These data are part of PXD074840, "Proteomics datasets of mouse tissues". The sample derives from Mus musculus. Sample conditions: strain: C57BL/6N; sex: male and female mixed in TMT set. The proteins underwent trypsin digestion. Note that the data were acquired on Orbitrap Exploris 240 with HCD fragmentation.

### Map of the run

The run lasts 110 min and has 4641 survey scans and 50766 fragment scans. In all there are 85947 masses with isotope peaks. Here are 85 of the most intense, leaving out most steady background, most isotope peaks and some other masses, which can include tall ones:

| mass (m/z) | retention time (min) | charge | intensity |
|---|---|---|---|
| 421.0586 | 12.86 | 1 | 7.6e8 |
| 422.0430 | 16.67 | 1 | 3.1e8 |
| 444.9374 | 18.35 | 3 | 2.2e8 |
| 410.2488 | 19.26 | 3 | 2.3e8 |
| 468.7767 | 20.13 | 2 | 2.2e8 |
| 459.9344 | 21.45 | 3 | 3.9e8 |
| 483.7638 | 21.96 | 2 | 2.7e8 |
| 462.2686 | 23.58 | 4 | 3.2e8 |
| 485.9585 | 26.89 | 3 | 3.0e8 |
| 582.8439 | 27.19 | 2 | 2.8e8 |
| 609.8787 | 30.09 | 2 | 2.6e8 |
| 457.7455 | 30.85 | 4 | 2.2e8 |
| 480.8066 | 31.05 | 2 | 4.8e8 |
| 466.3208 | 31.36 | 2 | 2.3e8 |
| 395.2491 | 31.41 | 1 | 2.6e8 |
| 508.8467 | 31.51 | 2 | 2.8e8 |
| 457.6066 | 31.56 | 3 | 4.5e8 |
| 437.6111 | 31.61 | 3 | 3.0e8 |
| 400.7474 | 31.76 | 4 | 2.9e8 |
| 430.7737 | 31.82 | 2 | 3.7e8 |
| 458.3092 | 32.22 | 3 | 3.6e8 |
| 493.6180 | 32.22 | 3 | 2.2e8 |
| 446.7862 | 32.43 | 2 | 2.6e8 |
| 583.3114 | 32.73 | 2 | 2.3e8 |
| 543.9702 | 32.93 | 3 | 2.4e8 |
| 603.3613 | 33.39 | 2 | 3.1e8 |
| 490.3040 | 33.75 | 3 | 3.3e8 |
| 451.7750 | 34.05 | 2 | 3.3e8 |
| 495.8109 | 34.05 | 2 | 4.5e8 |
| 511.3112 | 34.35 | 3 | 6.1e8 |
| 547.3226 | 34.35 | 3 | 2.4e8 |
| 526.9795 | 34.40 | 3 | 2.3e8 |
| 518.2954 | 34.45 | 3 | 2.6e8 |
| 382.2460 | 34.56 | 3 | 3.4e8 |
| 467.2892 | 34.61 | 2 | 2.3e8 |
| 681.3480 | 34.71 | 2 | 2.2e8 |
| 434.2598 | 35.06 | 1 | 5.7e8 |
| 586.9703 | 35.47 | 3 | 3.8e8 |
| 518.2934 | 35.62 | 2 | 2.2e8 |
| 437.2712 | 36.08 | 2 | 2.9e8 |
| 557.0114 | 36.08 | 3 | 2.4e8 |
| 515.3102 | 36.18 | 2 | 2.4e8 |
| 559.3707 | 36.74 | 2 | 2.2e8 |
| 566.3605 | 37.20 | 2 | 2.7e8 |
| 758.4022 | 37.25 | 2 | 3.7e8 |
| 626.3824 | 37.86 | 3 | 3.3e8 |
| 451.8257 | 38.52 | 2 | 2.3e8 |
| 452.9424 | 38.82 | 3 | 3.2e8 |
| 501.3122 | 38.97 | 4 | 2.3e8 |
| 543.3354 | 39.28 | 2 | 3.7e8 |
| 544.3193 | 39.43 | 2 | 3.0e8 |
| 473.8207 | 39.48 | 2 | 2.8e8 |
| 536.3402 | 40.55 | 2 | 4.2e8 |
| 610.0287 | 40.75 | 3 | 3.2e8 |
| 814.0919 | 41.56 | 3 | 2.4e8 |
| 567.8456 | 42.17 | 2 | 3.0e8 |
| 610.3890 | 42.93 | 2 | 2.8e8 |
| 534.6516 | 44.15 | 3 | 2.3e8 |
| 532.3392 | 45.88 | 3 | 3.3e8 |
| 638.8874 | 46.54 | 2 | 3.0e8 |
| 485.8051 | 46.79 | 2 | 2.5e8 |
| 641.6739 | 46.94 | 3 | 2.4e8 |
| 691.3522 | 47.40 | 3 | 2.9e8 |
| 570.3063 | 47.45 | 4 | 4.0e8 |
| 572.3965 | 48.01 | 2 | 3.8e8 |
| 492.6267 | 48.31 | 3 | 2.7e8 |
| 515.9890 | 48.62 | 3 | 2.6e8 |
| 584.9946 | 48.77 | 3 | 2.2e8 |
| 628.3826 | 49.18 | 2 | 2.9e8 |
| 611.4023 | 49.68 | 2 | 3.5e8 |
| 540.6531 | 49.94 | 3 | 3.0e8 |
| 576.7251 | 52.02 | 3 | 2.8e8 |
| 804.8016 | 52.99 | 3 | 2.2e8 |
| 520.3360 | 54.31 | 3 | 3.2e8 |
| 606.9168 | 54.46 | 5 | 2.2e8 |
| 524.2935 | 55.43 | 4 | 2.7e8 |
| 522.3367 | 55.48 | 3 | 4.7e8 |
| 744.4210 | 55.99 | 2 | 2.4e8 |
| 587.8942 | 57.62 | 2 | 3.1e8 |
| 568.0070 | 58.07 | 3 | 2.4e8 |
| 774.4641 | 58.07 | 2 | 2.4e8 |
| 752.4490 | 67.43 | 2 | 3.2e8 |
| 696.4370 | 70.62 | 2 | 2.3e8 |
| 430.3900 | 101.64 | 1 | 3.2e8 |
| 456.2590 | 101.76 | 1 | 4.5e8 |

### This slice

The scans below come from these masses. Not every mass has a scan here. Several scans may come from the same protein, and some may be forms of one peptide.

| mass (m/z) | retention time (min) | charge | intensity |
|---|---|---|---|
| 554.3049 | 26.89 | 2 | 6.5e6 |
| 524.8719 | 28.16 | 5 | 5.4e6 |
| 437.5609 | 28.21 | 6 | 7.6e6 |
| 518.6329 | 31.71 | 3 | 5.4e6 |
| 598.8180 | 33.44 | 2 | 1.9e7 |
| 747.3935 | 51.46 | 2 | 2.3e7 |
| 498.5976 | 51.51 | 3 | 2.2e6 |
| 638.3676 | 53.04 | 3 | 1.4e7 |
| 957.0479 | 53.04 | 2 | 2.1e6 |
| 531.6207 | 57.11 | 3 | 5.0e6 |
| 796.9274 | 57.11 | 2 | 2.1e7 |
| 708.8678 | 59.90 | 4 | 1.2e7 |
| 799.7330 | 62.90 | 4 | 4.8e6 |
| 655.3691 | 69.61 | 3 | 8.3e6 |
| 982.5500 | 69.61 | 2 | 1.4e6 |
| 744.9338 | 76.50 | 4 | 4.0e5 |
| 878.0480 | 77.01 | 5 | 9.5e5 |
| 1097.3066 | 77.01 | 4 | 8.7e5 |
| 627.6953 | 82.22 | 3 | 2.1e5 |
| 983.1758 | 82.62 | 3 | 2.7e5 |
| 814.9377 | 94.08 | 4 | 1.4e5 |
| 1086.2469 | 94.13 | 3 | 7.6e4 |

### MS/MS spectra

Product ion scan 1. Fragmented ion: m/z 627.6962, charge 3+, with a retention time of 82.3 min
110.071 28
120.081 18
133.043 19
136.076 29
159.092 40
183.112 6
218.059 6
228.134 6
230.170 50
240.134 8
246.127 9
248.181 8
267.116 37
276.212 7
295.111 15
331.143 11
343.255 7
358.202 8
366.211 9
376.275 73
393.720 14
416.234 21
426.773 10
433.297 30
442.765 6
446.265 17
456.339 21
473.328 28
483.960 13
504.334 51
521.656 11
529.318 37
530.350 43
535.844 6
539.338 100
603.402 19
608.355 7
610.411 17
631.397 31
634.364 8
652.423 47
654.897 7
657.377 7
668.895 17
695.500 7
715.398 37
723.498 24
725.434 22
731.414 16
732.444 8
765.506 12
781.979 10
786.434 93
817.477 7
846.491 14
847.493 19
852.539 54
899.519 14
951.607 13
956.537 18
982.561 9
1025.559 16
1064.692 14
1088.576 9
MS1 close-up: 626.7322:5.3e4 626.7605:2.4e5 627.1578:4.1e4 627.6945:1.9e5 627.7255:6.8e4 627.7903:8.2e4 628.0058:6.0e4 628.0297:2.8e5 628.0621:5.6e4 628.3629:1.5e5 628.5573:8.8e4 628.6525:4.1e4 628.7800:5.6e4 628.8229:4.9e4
Matches:
1. (+229.16)-ADIWALGC(+57.02)LLYK(+229.16) (99%)
Source protein: AP2-associated protein kinase 1 (Aak1, Q3UHJ0) (or a close relative)
Fragment annotation: 133.043 is immonium C(cam); 136.076 is immonium Y; 159.092 is immonium W; 230.170 is cleaved tag; 331.143 is int LGC(+57.02); 376.275 is y1; 416.234 is b2; 529.318 is b3; 539.338 is y2; 652.423 is y3; 715.398 is b4; 765.506 is y4; 786.434 is b5; 899.519 is b6; 956.537 is b7; 982.561 is y6

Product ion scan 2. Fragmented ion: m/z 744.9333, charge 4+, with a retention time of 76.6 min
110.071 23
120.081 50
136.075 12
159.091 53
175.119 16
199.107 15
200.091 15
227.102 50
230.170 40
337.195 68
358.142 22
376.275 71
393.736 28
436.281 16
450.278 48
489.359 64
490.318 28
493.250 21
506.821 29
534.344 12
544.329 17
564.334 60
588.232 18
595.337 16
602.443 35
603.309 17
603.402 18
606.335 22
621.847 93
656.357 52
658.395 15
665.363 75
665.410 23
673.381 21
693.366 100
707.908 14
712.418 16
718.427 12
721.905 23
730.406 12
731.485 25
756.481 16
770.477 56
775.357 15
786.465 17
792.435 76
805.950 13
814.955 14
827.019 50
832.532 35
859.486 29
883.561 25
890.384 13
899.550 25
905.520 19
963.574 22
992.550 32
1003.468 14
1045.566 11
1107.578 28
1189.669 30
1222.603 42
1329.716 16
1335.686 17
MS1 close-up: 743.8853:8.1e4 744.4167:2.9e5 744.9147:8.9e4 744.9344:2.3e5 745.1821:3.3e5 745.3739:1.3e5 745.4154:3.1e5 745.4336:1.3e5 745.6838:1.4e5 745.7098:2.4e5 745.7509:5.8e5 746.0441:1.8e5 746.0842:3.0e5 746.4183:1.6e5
Matches:
1. (+229.16)-VSLELGGK(+229.16)SPLIIFADC(+57.02)DLNK(+229.16) (90%)
Source protein: Cytosolic 10-formyltetrahydrofolate dehydrogenase (Aldh1l1, Q8R0Y6)
Fragment annotation: 120.081 is immonium F; 230.170 is cleaved tag; 376.275 is y1; 490.318 is y2; 603.402 is y3; 658.395 is b4; 665.410 is b9++; 718.427 is y4; 770.477 is b11++; 827.019 is b12++; 883.561 is b13++

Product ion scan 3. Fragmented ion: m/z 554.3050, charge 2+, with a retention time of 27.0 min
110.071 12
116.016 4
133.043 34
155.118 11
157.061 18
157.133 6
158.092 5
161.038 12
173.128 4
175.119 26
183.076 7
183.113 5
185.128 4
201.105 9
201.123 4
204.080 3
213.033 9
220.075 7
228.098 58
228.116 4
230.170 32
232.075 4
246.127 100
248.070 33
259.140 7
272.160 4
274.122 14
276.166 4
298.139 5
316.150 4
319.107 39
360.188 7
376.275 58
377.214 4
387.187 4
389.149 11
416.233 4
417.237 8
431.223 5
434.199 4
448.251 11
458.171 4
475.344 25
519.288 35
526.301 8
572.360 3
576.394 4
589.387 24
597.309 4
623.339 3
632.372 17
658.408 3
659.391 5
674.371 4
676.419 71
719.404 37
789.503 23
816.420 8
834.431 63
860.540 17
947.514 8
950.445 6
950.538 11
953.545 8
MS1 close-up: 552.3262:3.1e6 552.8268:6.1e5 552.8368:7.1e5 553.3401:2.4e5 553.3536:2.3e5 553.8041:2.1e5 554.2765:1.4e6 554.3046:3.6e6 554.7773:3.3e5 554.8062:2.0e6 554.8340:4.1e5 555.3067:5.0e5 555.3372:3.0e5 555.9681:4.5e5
Matches:
1. SC(+57.02)ALSNVK(+229.16) (99%)
Source protein: Cytosolic 10-formyltetrahydrofolate dehydrogenase (Aldh1l1, Q8R0Y6)
Fragment annotation: 133.043 is immonium C(cam); 220.075 is a2; 230.170 is cleaved tag; 248.070 is b2; 272.160 is int ALS; 319.107 is b3; 376.275 is y1; 475.344 is y2; 572.360 is y3-NH3; 589.387 is y3; 658.408 is y4-H2O; 659.391 is y4-NH3; 676.419 is y4; 789.503 is y5; 860.540 is y6

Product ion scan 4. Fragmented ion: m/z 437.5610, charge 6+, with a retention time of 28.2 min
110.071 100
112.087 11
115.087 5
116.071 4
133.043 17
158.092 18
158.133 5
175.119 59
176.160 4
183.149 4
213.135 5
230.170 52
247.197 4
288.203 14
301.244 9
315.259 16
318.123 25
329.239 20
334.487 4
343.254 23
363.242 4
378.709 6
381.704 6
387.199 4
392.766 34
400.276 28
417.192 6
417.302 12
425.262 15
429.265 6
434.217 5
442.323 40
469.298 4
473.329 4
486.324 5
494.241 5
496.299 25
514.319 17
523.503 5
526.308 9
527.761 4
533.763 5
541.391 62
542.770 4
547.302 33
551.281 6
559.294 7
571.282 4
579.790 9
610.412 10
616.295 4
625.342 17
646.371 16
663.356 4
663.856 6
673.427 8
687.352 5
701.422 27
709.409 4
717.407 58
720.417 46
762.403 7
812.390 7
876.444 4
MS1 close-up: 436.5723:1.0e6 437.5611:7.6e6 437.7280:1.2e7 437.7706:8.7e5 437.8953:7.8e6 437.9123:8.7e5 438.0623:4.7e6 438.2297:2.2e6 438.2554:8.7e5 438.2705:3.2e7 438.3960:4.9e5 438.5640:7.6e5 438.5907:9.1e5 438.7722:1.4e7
Matches:
1. (+229.16)-IGNPLDRDTNHGPQNHEAHLR (99%)
Source protein: Cytosolic 10-formyltetrahydrofolate dehydrogenase (Aldh1l1, Q8R0Y6)
Fragment annotation: 110.071 is immonium H; 112.087 is immonium R-NH3; 158.092 is y1-NH3; 175.119 is y1; 213.135 is y3++; 230.170 is cleaved tag; 288.203 is y2; 315.259 is a1; 343.254 is b1; 381.704 is y6++; 400.276 is b2; 425.262 is y3; 486.324 is a3; 494.241 is y8-NH3++; 496.299 is y4; 514.319 is b3; 542.770 is y9-NH3++; 551.281 is y9++; 571.282 is y10-NH3++; 579.790 is y10++; 625.342 is y5; 663.356 is b10++; 663.856 is b10++ iso1; 762.403 is y6; 876.444 is y7

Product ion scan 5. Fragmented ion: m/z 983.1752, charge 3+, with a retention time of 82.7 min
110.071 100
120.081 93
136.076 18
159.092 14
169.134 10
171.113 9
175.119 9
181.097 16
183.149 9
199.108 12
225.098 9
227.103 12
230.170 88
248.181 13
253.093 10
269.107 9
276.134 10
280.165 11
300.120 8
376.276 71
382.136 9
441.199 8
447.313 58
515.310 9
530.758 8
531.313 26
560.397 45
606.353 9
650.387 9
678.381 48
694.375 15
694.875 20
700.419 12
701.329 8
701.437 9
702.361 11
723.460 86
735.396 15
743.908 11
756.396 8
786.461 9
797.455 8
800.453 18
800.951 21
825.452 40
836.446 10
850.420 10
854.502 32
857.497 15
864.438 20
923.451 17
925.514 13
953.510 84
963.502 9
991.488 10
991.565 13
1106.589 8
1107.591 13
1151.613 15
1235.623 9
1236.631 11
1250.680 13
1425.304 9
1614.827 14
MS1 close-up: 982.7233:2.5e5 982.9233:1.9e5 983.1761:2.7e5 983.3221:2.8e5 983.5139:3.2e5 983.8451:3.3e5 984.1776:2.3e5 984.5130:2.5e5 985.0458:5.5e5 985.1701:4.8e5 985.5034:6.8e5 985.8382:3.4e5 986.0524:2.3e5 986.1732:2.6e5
Matches:
1. (+229.16)-PGFFFQPTVFTDVEDHMYIAK(+229.16) (99%)
Source protein: Cytosolic 10-formyltetrahydrofolate dehydrogenase (Aldh1l1, Q8R0Y6)
Fragment annotation: 110.071 is immonium H; 120.081 is immonium F; 136.076 is immonium Y; 171.113 is int PT-CO; 181.097 is int PT-H2O; 199.108 is int PT; 225.098 is int DH-CO; 230.170 is cleaved tag; 253.093 is int DH; 269.107 is int HM; 276.134 is int FQ; 376.276 is y1; 382.136 is int EDH; 447.313 is y2; 531.313 is b3; 560.397 is y3; 650.387 is a4; 678.381 is b4; 723.460 is y4; 797.455 is a5; 825.452 is b5; 854.502 is y5; 925.514 is a6; 953.510 is b6; 991.565 is y6; 1106.589 is y7; 1151.613 is b8; 1235.623 is y8; 1236.631 is y8 iso1; 1250.680 is b9

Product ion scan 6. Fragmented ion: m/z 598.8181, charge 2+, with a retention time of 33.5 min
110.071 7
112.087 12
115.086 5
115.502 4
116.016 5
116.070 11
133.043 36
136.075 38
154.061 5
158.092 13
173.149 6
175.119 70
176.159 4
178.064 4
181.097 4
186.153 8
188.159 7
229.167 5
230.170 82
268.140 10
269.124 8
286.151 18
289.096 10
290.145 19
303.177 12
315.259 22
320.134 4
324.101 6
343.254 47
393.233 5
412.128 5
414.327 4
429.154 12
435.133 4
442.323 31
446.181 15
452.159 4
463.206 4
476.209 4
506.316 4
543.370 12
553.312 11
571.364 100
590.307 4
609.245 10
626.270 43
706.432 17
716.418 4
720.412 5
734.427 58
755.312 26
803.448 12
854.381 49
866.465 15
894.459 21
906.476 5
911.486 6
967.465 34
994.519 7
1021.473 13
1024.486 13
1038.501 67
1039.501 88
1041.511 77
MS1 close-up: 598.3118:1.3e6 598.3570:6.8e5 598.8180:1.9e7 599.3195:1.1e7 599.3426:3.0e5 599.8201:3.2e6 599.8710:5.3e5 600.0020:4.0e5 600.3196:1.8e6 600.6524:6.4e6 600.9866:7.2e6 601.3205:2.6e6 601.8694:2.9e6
Matches:
1. (+229.16)-LVEYC(+57.02)QR (99%)
Source protein: Cytosolic 10-formyltetrahydrofolate dehydrogenase (Aldh1l1, Q8R0Y6)
Fragment annotation: 112.087 is immonium R-NH3; 133.043 is immonium C(cam); 136.075 is immonium Y; 158.092 is y1-NH3; 175.119 is y1; 230.170 is cleaved tag; 286.151 is y2-NH3; 289.096 is int C(+57.02)Q; 303.177 is y2; 315.259 is a1; 324.101 is int YC(+57.02); 343.254 is b1; 414.327 is a2; 442.323 is b2; 446.181 is y3-NH3; 452.159 is int YC(+57.02)Q; 463.206 is y3; 543.370 is a3; 571.364 is b3; 590.307 is p-NH3++; 609.245 is y4-NH3; 626.270 is y4; 706.432 is a4; 716.418 is b4-H2O; 734.427 is b4; 755.312 is y5; 854.381 is y6; 866.465 is a5; 894.459 is b5

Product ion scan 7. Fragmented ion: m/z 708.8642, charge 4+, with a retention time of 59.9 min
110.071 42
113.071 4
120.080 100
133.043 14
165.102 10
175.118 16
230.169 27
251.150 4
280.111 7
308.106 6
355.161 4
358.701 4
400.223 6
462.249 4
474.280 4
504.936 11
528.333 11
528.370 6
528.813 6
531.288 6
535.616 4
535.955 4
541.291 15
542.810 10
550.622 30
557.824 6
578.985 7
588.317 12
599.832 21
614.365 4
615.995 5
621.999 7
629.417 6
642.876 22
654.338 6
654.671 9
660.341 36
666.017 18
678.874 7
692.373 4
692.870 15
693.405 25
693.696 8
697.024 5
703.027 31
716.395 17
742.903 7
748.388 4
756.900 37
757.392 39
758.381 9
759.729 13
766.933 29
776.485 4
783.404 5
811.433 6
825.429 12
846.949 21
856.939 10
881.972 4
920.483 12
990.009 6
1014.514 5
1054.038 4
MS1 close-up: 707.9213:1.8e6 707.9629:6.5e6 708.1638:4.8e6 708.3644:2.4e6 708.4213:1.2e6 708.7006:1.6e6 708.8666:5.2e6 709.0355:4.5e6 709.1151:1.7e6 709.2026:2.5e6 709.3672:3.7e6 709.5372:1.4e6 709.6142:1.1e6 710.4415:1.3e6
Matches:
1. (+229.16)-AVQMGMSSVFFNK(+229.16)GENC(+57.02)IAAGR (60%)
Source protein: Cytosolic 10-formyltetrahydrofolate dehydrogenase (Aldh1l1, Q8R0Y6), if the peptide is right
Fragment annotation: 120.080 is immonium F; 133.043 is immonium C(cam); 175.118 is y1; 230.169 is cleaved tag; 528.333 is b3; 716.395 is b5; 783.404 is y12++; 856.939 is y13++

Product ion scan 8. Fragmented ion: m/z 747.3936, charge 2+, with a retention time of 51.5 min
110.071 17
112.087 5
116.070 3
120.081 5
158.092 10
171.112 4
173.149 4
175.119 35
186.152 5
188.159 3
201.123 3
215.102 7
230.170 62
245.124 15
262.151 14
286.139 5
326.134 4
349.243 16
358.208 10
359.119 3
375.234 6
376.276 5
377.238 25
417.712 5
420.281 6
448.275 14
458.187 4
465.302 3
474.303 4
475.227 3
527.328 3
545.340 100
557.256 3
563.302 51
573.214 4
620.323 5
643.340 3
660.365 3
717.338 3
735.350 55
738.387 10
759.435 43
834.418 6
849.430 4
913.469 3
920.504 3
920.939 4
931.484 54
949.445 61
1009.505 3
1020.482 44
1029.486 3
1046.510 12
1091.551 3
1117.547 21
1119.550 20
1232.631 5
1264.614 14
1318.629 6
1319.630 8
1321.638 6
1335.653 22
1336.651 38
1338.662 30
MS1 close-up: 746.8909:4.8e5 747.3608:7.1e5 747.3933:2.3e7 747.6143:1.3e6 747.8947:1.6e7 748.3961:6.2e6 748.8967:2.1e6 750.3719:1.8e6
Matches:
1. (+229.16)-FADGDVDAVLSR (99%)
Source protein: Cytosolic 10-formyltetrahydrofolate dehydrogenase (Aldh1l1, Q8R0Y6)
Fragment annotation: 112.087 is immonium R-NH3; 120.081 is immonium F; 158.092 is y1-NH3; 171.112 is int AV; 175.119 is y1; 201.123 is int LS; 215.102 is int DV; 230.170 is cleaved tag; 245.124 is y2-NH3; 262.151 is y2; 286.139 is int VDA; 349.243 is a1; 358.208 is y3-NH3; 359.119 is int ADGD; 375.234 is y3; 377.238 is b1; 420.281 is a2; 448.275 is b2; 474.303 is y4; 527.328 is y5-H2O; 545.340 is y5; 563.302 is b3; 620.323 is b4; 643.340 is y6-NH3; 660.365 is y6; 717.338 is b5-H2O; 735.350 is b5; 738.387 is p-H2O++; 759.435 is y7; 834.418 is b6; 913.469 is y9-H2O; 931.484 is y9; 949.445 is b7; 1020.482 is b8; 1029.486 is y10-NH3; 1046.510 is y10; 1091.551 is a9; 1117.547 is y11; 1119.550 is b9; 1232.631 is b10

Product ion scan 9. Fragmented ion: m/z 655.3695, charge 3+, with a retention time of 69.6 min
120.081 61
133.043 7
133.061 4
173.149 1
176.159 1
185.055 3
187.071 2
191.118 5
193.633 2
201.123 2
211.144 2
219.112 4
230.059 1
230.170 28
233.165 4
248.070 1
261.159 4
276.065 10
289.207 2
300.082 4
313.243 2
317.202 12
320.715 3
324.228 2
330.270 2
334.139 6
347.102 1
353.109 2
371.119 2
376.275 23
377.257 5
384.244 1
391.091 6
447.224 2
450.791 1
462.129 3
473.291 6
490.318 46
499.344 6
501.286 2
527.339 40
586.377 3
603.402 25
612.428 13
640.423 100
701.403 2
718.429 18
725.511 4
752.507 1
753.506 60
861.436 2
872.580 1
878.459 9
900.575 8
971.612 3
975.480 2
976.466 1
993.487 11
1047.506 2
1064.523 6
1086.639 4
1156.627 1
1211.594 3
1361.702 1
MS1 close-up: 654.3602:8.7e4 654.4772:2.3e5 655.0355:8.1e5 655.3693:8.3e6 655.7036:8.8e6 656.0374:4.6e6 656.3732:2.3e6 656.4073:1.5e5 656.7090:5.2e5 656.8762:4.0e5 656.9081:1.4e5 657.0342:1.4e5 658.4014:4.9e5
Compared with scan 2, the neutral mass is about 1012.62 Da lighter. The peaks in common include scan 2's y1, y2, y3 and y4.
Matches:
1. (+229.16)-SPLIIFADC(+57.02)DLNK(+229.16) (99%)
Source protein: Cytosolic 10-formyltetrahydrofolate dehydrogenase (Aldh1l1, Q8R0Y6)
Fragment annotation: 120.081 is immonium F; 133.043 is immonium C(cam); 187.071 is int AD; 191.118 is int FA-CO; 211.144 is int PL; 219.112 is int FA; 230.170 is cleaved tag; 233.165 is int IF-CO; 248.070 is int DC(+57.02)-CO; 261.159 is int IF; 276.065 is int DC(+57.02); 289.207 is a1; 317.202 is b1; 324.228 is int PLI; 334.139 is int FAD; 347.102 is int ADC(+57.02); 376.275 is y1; 391.091 is int DC(+57.02)D; 447.224 is int IFAD; 462.129 is int ADC(+57.02)D; 473.291 is y2-NH3; 490.318 is y2; 499.344 is a3; 527.339 is b3; 586.377 is y3-NH3; 603.402 is y3; 612.428 is a4; 640.423 is b4; 701.403 is y4-NH3; 718.429 is y4; 725.511 is a5; 753.506 is b5; 861.436 is y5-NH3; 872.580 is a6; 878.459 is y5; 900.575 is b6; 971.612 is b7; 975.480 is y6-H2O; 976.466 is y6-NH3; 993.487 is y6; 1047.506 is y7-NH3; 1064.523 is y7; 1086.639 is b8; 1211.594 is y8; 1361.702 is b10

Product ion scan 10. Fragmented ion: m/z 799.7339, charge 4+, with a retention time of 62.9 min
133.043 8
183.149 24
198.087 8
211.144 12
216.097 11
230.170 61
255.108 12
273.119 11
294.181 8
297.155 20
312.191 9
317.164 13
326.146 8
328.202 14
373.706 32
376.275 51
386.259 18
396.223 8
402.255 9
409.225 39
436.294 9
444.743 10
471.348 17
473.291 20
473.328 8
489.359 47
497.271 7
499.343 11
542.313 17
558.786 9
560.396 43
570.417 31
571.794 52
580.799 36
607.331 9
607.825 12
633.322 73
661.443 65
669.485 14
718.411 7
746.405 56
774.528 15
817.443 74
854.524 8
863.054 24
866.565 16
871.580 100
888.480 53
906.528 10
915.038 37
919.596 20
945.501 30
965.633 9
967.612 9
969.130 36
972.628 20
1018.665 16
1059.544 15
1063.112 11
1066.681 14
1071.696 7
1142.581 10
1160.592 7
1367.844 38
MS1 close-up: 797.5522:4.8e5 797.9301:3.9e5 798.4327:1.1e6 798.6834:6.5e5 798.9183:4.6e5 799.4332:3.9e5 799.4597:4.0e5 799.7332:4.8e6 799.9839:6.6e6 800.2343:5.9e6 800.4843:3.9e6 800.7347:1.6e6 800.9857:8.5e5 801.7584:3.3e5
Matches:
1. (+229.16)-TAAC(+57.02)LAAGNTVVIK(+229.16)PAQVTPLTALK(+229.16) (99%)
Source protein: Cytosolic 10-formyltetrahydrofolate dehydrogenase (Aldh1l1, Q8R0Y6)
Fragment annotation: 133.043 is immonium C(cam); 183.149 is int PL-CO; 198.087 is int NT-H2O; 211.144 is int PL; 216.097 is int NT; 230.170 is cleaved tag; 255.108 is int GNT-H2O; 273.119 is int GNT; 294.181 is int TPL-H2O; 297.155 is int PAQ; 312.191 is int TPL; 376.275 is y1; 396.223 is int PAQV; 402.255 is b2; 436.294 is y6++; 471.348 is y2-H2O; 473.291 is b3; 489.359 is y2; 497.271 is int PAQVT; 560.396 is y3; 570.417 is int VIK(+229.16); 633.322 is b4; 661.443 is y4; 669.485 is int VVIK(+229.16); 718.411 is a5; 746.405 is b5; 774.528 is y5; 817.443 is b6; 863.054 is y12++; 871.580 is y6; 888.480 is b7; 906.528 is b14-NH3++; 915.038 is b14++; 919.596 is y13++; 945.501 is b8; 969.130 is y14++; 972.628 is y7; 1018.665 is y15++; 1059.544 is b9; 1063.112 is b17++; 1071.696 is y8; 1142.581 is b10-H2O; 1160.592 is b10; 1367.844 is y11

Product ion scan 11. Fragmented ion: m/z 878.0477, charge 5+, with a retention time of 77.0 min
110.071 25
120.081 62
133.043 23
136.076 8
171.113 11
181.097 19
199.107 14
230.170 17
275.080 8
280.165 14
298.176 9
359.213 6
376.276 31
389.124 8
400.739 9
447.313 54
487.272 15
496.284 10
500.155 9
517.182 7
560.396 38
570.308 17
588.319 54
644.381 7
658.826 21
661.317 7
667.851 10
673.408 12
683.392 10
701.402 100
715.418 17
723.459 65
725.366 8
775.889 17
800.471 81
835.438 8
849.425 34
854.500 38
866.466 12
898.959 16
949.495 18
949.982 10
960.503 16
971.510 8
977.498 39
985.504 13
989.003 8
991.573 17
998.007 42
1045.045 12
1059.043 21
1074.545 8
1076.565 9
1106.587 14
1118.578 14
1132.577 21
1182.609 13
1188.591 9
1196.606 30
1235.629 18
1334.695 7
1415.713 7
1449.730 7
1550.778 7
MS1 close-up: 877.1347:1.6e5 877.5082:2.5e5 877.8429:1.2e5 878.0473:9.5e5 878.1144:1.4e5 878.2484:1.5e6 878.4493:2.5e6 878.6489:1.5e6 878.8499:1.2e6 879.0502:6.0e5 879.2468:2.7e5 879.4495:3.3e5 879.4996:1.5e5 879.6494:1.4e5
Compared with scan 5, the neutral mass is about 1438.70 Da heavier. Shared peaks include scan 5's y1, y2, y3, y4, y5, y7 and y8.
Matches:
1. (+229.16)-EGATLVC(+57.02)GGNQVPRPGFFFQPTVFTDVEDHMYIAK(+229.16) (99%)
Source protein: Cytosolic 10-formyltetrahydrofolate dehydrogenase (Aldh1l1, Q8R0Y6)
Fragment annotation: 110.071 is immonium H; 120.081 is immonium F; 133.043 is immonium C(cam); 136.076 is immonium Y; 171.113 is int PT-CO; 181.097 is int PT-H2O; 199.107 is int PT; 230.170 is cleaved tag; 275.080 is int C(+57.02)GG; 280.165 is int PTV-H2O; 298.176 is int PTV; 359.213 is b1; 376.276 is y1; 389.124 is int C(+57.02)GGN; 447.313 is y2; 487.272 is b3; 496.284 is y6++; 560.396 is y3; 570.308 is b4-H2O; 588.319 is b4; 661.317 is int PTVFTD; 667.851 is y9++; 673.408 is a5; 683.392 is b5-H2O; 701.402 is b5; 723.459 is y4; 725.366 is y10++; 775.889 is y11++; 800.471 is b6; 849.425 is y12++; 854.500 is y5; 898.959 is y13++; 960.503 is b7; 985.504 is b17++; 989.003 is y15-H2O++; 998.007 is y15++; 1059.043 is b18++; 1074.545 is b9; 1106.587 is y7; 1132.577 is b19++; 1188.591 is b10; 1196.606 is b20++; 1235.629 is y8; 1334.695 is y9; 1415.713 is b12; 1449.730 is y10; 1550.778 is y11

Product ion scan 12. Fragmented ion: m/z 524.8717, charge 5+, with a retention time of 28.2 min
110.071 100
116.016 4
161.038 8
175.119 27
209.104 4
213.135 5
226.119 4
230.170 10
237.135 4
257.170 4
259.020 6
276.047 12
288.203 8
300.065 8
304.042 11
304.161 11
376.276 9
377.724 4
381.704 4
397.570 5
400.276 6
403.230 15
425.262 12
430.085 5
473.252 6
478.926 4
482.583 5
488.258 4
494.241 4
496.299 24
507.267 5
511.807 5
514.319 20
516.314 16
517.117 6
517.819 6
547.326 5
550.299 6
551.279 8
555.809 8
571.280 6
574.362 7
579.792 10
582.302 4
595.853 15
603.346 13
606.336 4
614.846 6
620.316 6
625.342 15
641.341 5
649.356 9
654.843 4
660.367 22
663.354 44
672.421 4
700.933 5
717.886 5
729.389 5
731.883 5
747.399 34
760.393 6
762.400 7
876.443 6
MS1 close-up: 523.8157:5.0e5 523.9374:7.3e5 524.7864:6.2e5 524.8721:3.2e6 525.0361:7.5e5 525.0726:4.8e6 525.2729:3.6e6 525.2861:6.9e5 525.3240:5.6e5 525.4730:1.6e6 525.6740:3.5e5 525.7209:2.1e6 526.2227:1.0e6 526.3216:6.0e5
Same neutral mass as scan 4, at another charge and at about the same time. Recurring here: scan 4's y3++, y4, y5, y6, y6++, y7, y9++ and y10++.
Matches:
1. (+229.16)-IGNPLDRDTNHGPQNHEAHLR (99%)
Source protein: Cytosolic 10-formyltetrahydrofolate dehydrogenase (Aldh1l1, Q8R0Y6)
Fragment annotation: 110.071 is immonium H; 175.119 is y1; 209.104 is int AH; 213.135 is y3++; 226.119 is int PQ; 230.170 is cleaved tag; 288.203 is y2; 381.704 is y6++; 400.276 is b2; 425.262 is y3; 488.258 is b11+++; 494.241 is y8-NH3++; 496.299 is y4; 507.267 is b12+++; 514.319 is b3; 551.279 is y9++; 555.809 is b8++; 571.280 is y10-NH3++; 579.792 is y10++; 582.302 is b14+++; 606.336 is b9++; 620.316 is b15+++; 625.342 is y5; 654.843 is b10-NH3++; 663.354 is b10++; 731.883 is b11++; 760.393 is b12++; 762.400 is y6; 876.443 is y7

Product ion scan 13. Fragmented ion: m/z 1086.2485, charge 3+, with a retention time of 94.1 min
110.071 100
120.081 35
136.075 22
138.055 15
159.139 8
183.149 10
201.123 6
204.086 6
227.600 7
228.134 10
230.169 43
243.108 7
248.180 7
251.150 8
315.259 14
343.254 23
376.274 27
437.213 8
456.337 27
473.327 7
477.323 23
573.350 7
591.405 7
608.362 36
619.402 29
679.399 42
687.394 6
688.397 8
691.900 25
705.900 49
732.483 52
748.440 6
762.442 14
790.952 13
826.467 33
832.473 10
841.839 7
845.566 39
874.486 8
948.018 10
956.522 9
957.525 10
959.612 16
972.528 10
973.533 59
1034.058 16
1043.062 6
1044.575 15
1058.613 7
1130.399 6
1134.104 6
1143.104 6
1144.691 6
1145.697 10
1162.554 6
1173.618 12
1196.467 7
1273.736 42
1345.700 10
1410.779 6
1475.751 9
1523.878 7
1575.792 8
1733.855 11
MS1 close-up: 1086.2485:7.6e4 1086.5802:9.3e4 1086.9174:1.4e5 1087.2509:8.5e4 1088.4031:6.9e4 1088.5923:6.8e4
Matches:
1. (+229.16)-ILYLINQGEHLGTTEATEAFFAMTK(+229.16) (99%)
Source protein: Coatomer subunit gamma-1 (Copg1, Q9QZE5)
Fragment annotation: 110.071 is immonium H; 120.081 is immonium F; 136.075 is immonium Y; 228.134 is int IN; 230.169 is cleaved tag; 243.108 is int NQ; 251.150 is int HL; 315.259 is a1; 343.254 is b1; 376.274 is y1; 437.213 is int GEHL; 456.337 is b2; 477.323 is y2; 591.405 is a3; 608.362 is y3; 619.402 is b3; 679.399 is y4; 705.900 is b10++; 732.483 is b4; 762.442 is b11++; 790.952 is b12++; 826.467 is y5; 832.473 is b13-H2O++; 845.566 is b5; 956.522 is b15++; 959.612 is b6; 973.533 is y6; 1034.058 is b17-NH3++; 1044.575 is y7; 1144.691 is b8; 1173.618 is y8; 1273.736 is b9; 1345.700 is y10; 1410.779 is b10; 1523.878 is b11; 1575.792 is y12; 1733.855 is y14

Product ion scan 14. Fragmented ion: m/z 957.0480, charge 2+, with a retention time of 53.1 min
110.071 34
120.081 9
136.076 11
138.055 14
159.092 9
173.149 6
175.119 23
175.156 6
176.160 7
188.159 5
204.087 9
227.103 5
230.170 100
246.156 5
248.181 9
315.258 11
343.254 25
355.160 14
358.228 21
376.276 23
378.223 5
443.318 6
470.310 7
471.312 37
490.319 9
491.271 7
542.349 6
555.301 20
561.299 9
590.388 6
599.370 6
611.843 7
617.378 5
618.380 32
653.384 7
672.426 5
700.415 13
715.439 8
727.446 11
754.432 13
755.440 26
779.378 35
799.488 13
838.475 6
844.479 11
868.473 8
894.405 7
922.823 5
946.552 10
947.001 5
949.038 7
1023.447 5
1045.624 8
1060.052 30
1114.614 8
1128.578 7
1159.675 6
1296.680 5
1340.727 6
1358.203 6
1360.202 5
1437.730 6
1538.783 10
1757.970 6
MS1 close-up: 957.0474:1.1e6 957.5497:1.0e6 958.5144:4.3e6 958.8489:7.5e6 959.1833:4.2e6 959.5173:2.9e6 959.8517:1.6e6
Matches:
1. (+229.16)-LQAGTVFVNTYNK(+229.16) (99%)
Source protein: Cytosolic 10-formyltetrahydrofolate dehydrogenase (Aldh1l1, Q8R0Y6)
Fragment annotation: 120.081 is immonium F; 136.076 is immonium Y; 230.170 is cleaved tag; 315.258 is a1; 343.254 is b1; 376.276 is y1; 443.318 is a2; 471.312 is b2; 490.319 is y2; 542.349 is b3; 599.370 is b4; 653.384 is y3; 672.426 is a5; 700.415 is b5; 754.432 is y4; 799.488 is b6; 868.473 is y5; 946.552 is b7; 1045.624 is b8; 1114.614 is y7; 1159.675 is b9

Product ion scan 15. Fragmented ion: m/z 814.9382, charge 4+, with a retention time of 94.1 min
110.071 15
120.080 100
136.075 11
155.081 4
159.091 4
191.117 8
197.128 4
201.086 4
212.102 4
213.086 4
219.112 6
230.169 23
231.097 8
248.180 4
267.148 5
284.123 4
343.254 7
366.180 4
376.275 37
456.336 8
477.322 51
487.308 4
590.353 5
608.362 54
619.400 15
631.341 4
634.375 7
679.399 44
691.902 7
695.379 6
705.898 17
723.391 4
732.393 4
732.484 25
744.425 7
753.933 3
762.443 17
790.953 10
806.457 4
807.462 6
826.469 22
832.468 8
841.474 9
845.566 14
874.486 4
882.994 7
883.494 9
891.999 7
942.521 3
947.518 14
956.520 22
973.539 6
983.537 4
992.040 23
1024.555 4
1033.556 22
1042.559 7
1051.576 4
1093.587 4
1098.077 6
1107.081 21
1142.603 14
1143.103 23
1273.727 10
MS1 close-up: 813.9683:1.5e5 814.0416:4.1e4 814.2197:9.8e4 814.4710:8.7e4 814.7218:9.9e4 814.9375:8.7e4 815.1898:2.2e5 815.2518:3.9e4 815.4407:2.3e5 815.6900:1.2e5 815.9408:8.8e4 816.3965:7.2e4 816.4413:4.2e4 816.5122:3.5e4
Same neutral mass as scan 13, at another charge and at about the same time. Recurring here: that scan's b12++, b15++, y1, y2, y3, y4, y5 and y6.
Matches:
1. (+229.16)-ILYLINQGEHLGTTEATEAFFAMTK(+229.16) (99%)
Source protein: Coatomer subunit gamma-1 (Copg1, Q9QZE5)
Fragment annotation: 110.071 is immonium H; 120.080 is immonium F; 136.075 is immonium Y; 191.117 is int AF-CO; 201.086 is int EA; 213.086 is int TE-H2O; 219.112 is int AF; 230.169 is cleaved tag; 231.097 is int TE; 343.254 is b1; 366.180 is int AFF; 376.275 is y1; 456.336 is b2; 477.322 is y2; 590.353 is y3-H2O; 608.362 is y3; 619.400 is b3; 679.399 is y4; 705.898 is b10++; 732.484 is b4; 753.933 is b11-NH3++; 762.443 is b11++; 790.953 is b12++; 826.469 is y5; 832.468 is b13-H2O++; 841.474 is b13++; 845.566 is b5; 882.994 is b14-H2O++; 883.494 is b14-NH3++; 891.999 is b14++; 947.518 is b15-H2O++; 956.520 is b15++; 973.539 is y6; 992.040 is b16++; 1033.556 is b17-H2O++; 1042.559 is b17++; 1098.077 is b18-H2O++; 1107.081 is b18++; 1142.603 is b19++; 1143.103 is b19++ iso1; 1273.727 is b9

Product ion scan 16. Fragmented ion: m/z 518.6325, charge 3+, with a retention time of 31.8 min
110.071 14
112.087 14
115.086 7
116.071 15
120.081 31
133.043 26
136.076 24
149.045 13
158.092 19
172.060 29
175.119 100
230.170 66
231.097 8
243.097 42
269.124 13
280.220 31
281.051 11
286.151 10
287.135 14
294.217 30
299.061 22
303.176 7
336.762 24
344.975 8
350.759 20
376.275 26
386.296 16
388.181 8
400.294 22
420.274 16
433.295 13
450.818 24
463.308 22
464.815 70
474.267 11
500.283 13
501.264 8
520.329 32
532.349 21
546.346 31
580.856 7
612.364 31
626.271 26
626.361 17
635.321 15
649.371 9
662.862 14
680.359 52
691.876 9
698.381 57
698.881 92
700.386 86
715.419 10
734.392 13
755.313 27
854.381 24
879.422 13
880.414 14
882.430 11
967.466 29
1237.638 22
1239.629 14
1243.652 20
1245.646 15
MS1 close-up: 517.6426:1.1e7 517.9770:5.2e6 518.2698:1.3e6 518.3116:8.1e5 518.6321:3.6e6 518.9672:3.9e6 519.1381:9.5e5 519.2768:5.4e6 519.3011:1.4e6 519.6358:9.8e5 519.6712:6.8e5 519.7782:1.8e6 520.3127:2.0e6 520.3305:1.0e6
Relative to scan 6, this peptide measures about 357.25 Da heavier. Recurring here: scan 6's y1, y2, y4, y5 and y6.
Matches:
1. (+229.16)-K(+229.16)LVEYC(+57.02)QR (99%)
Source protein: Cytosolic 10-formyltetrahydrofolate dehydrogenase (Aldh1l1, Q8R0Y6)
Fragment annotation: 112.087 is immonium R-NH3; 133.043 is immonium C(cam); 136.076 is immonium Y; 158.092 is y1-NH3; 175.119 is y1; 230.170 is cleaved tag; 286.151 is y2-NH3; 294.217 is b1++; 303.176 is y2; 350.759 is b2++; 400.294 is b3++; 464.815 is b4++; 546.346 is b5++; 626.271 is y4; 626.361 is b6++; 755.313 is y5; 854.381 is y6; 967.466 is y7

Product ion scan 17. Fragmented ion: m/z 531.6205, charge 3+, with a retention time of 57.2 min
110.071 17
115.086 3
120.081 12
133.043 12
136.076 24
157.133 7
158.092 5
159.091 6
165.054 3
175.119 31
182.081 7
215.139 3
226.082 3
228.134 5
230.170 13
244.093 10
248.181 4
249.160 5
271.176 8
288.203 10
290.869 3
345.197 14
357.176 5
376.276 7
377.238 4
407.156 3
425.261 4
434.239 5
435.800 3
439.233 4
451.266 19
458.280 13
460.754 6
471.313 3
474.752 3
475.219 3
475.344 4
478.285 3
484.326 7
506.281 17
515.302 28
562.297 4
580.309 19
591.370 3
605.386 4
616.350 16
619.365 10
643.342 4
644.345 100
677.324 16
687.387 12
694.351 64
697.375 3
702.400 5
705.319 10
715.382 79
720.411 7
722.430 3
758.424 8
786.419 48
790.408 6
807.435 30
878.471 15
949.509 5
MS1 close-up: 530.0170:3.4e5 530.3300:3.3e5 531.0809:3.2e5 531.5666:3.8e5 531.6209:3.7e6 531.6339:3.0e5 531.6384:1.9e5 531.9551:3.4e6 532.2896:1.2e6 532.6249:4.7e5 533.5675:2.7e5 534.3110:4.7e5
Matches:
1. (+229.16)-DLGEAALNEYLR (99%)
Source protein: Cytosolic 10-formyltetrahydrofolate dehydrogenase (Aldh1l1, Q8R0Y6)
Fragment annotation: 136.076 is immonium Y; 158.092 is y1-NH3; 175.119 is y1; 226.082 is int NE-H2O; 228.134 is int LN; 230.170 is cleaved tag; 244.093 is int NE; 271.176 is y2-NH3; 288.203 is y2; 345.197 is b1; 357.176 is int LNE; 407.156 is int NEY; 434.239 is y3-NH3; 451.266 is y3; 458.280 is b2; 515.302 is b3; 562.297 is y4-H2O; 580.309 is y4; 616.350 is a4; 644.345 is b4; 677.324 is y5-NH3; 687.387 is a5; 694.351 is y5; 697.375 is b5-H2O; 715.382 is b5; 758.424 is a6; 786.419 is b6; 790.408 is y6-NH3; 807.435 is y6; 878.471 is y7; 949.509 is y8

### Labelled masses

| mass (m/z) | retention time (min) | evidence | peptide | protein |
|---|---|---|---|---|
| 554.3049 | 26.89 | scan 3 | SC(+57.02)ALSNVK(+229.16) | Aldh1l1 |
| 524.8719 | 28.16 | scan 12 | (+229.16)-IGNPLDRDTNHGPQNHEAHLR | Aldh1l1 |
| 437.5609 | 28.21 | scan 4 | (+229.16)-IGNPLDRDTNHGPQNHEAHLR | Aldh1l1 |
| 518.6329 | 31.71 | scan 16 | (+229.16)-K(+229.16)LVEYC(+57.02)QR | Aldh1l1 |
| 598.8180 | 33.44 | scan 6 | (+229.16)-LVEYC(+57.02)QR | Aldh1l1 |
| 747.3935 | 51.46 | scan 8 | (+229.16)-FADGDVDAVLSR | Aldh1l1 |
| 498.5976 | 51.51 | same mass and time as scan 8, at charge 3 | (+229.16)-FADGDVDAVLSR | Aldh1l1 |
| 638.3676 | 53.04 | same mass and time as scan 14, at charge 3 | (+229.16)-LQAGTVFVNTYNK(+229.16) | Aldh1l1 |
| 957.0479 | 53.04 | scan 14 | (+229.16)-LQAGTVFVNTYNK(+229.16) | Aldh1l1 |
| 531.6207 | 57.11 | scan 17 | (+229.16)-DLGEAALNEYLR | Aldh1l1 |
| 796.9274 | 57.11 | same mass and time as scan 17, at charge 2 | (+229.16)-DLGEAALNEYLR | Aldh1l1 |
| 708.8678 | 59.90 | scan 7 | (+229.16)-AVQMGMSSVFFNK(+229.16)GENC(+57.02)IAAGR (uncertain) | Aldh1l1, if the peptide is right |
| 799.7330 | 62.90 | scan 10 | (+229.16)-TAAC(+57.02)LAAGNTVVIK(+229.16)PAQVTPLTALK(+229.16) | Aldh1l1 |
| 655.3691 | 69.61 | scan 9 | (+229.16)-SPLIIFADC(+57.02)DLNK(+229.16) | Aldh1l1 |
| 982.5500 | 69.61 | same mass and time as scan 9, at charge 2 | (+229.16)-SPLIIFADC(+57.02)DLNK(+229.16) | Aldh1l1 |
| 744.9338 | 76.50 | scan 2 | (+229.16)-VSLELGGK(+229.16)SPLIIFADC(+57.02)DLNK(+229.16) | Aldh1l1 |
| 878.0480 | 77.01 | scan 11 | (+229.16)-EGATLVC(+57.02)GGNQVPRPGFFFQPTVFTDVEDHMYIAK(+229.16) | Aldh1l1 |
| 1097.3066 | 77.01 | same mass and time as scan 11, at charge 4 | (+229.16)-EGATLVC(+57.02)GGNQVPRPGFFFQPTVFTDVEDHMYIAK(+229.16) | Aldh1l1 |
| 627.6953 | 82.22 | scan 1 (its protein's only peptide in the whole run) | (+229.16)-ADIWALGC(+57.02)LLYK(+229.16) | Aak1 (or a close relative) (rests on one peptide) |
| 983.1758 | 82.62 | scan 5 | (+229.16)-PGFFFQPTVFTDVEDHMYIAK(+229.16) | Aldh1l1 |
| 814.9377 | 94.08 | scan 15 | (+229.16)-ILYLINQGEHLGTTEATEAFFAMTK(+229.16) | Copg1 |
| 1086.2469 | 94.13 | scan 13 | (+229.16)-ILYLINQGEHLGTTEATEAFFAMTK(+229.16) | Copg1 |

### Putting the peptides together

- Scans 2, 3, 4, 5, 6, 8, 9, 10, 11, 12, 14, 16 and 17: 12 peptides of Cytosolic 10-formyltetrahydrofolate dehydrogenase (Aldh1l1, Q8R0Y6). These scans cover residues 584-608, 661-668, 670-690, 736-764, 768-802, 815-826, 853-865 and 883-894 of its 902 residues. Scan 7 may belong here too.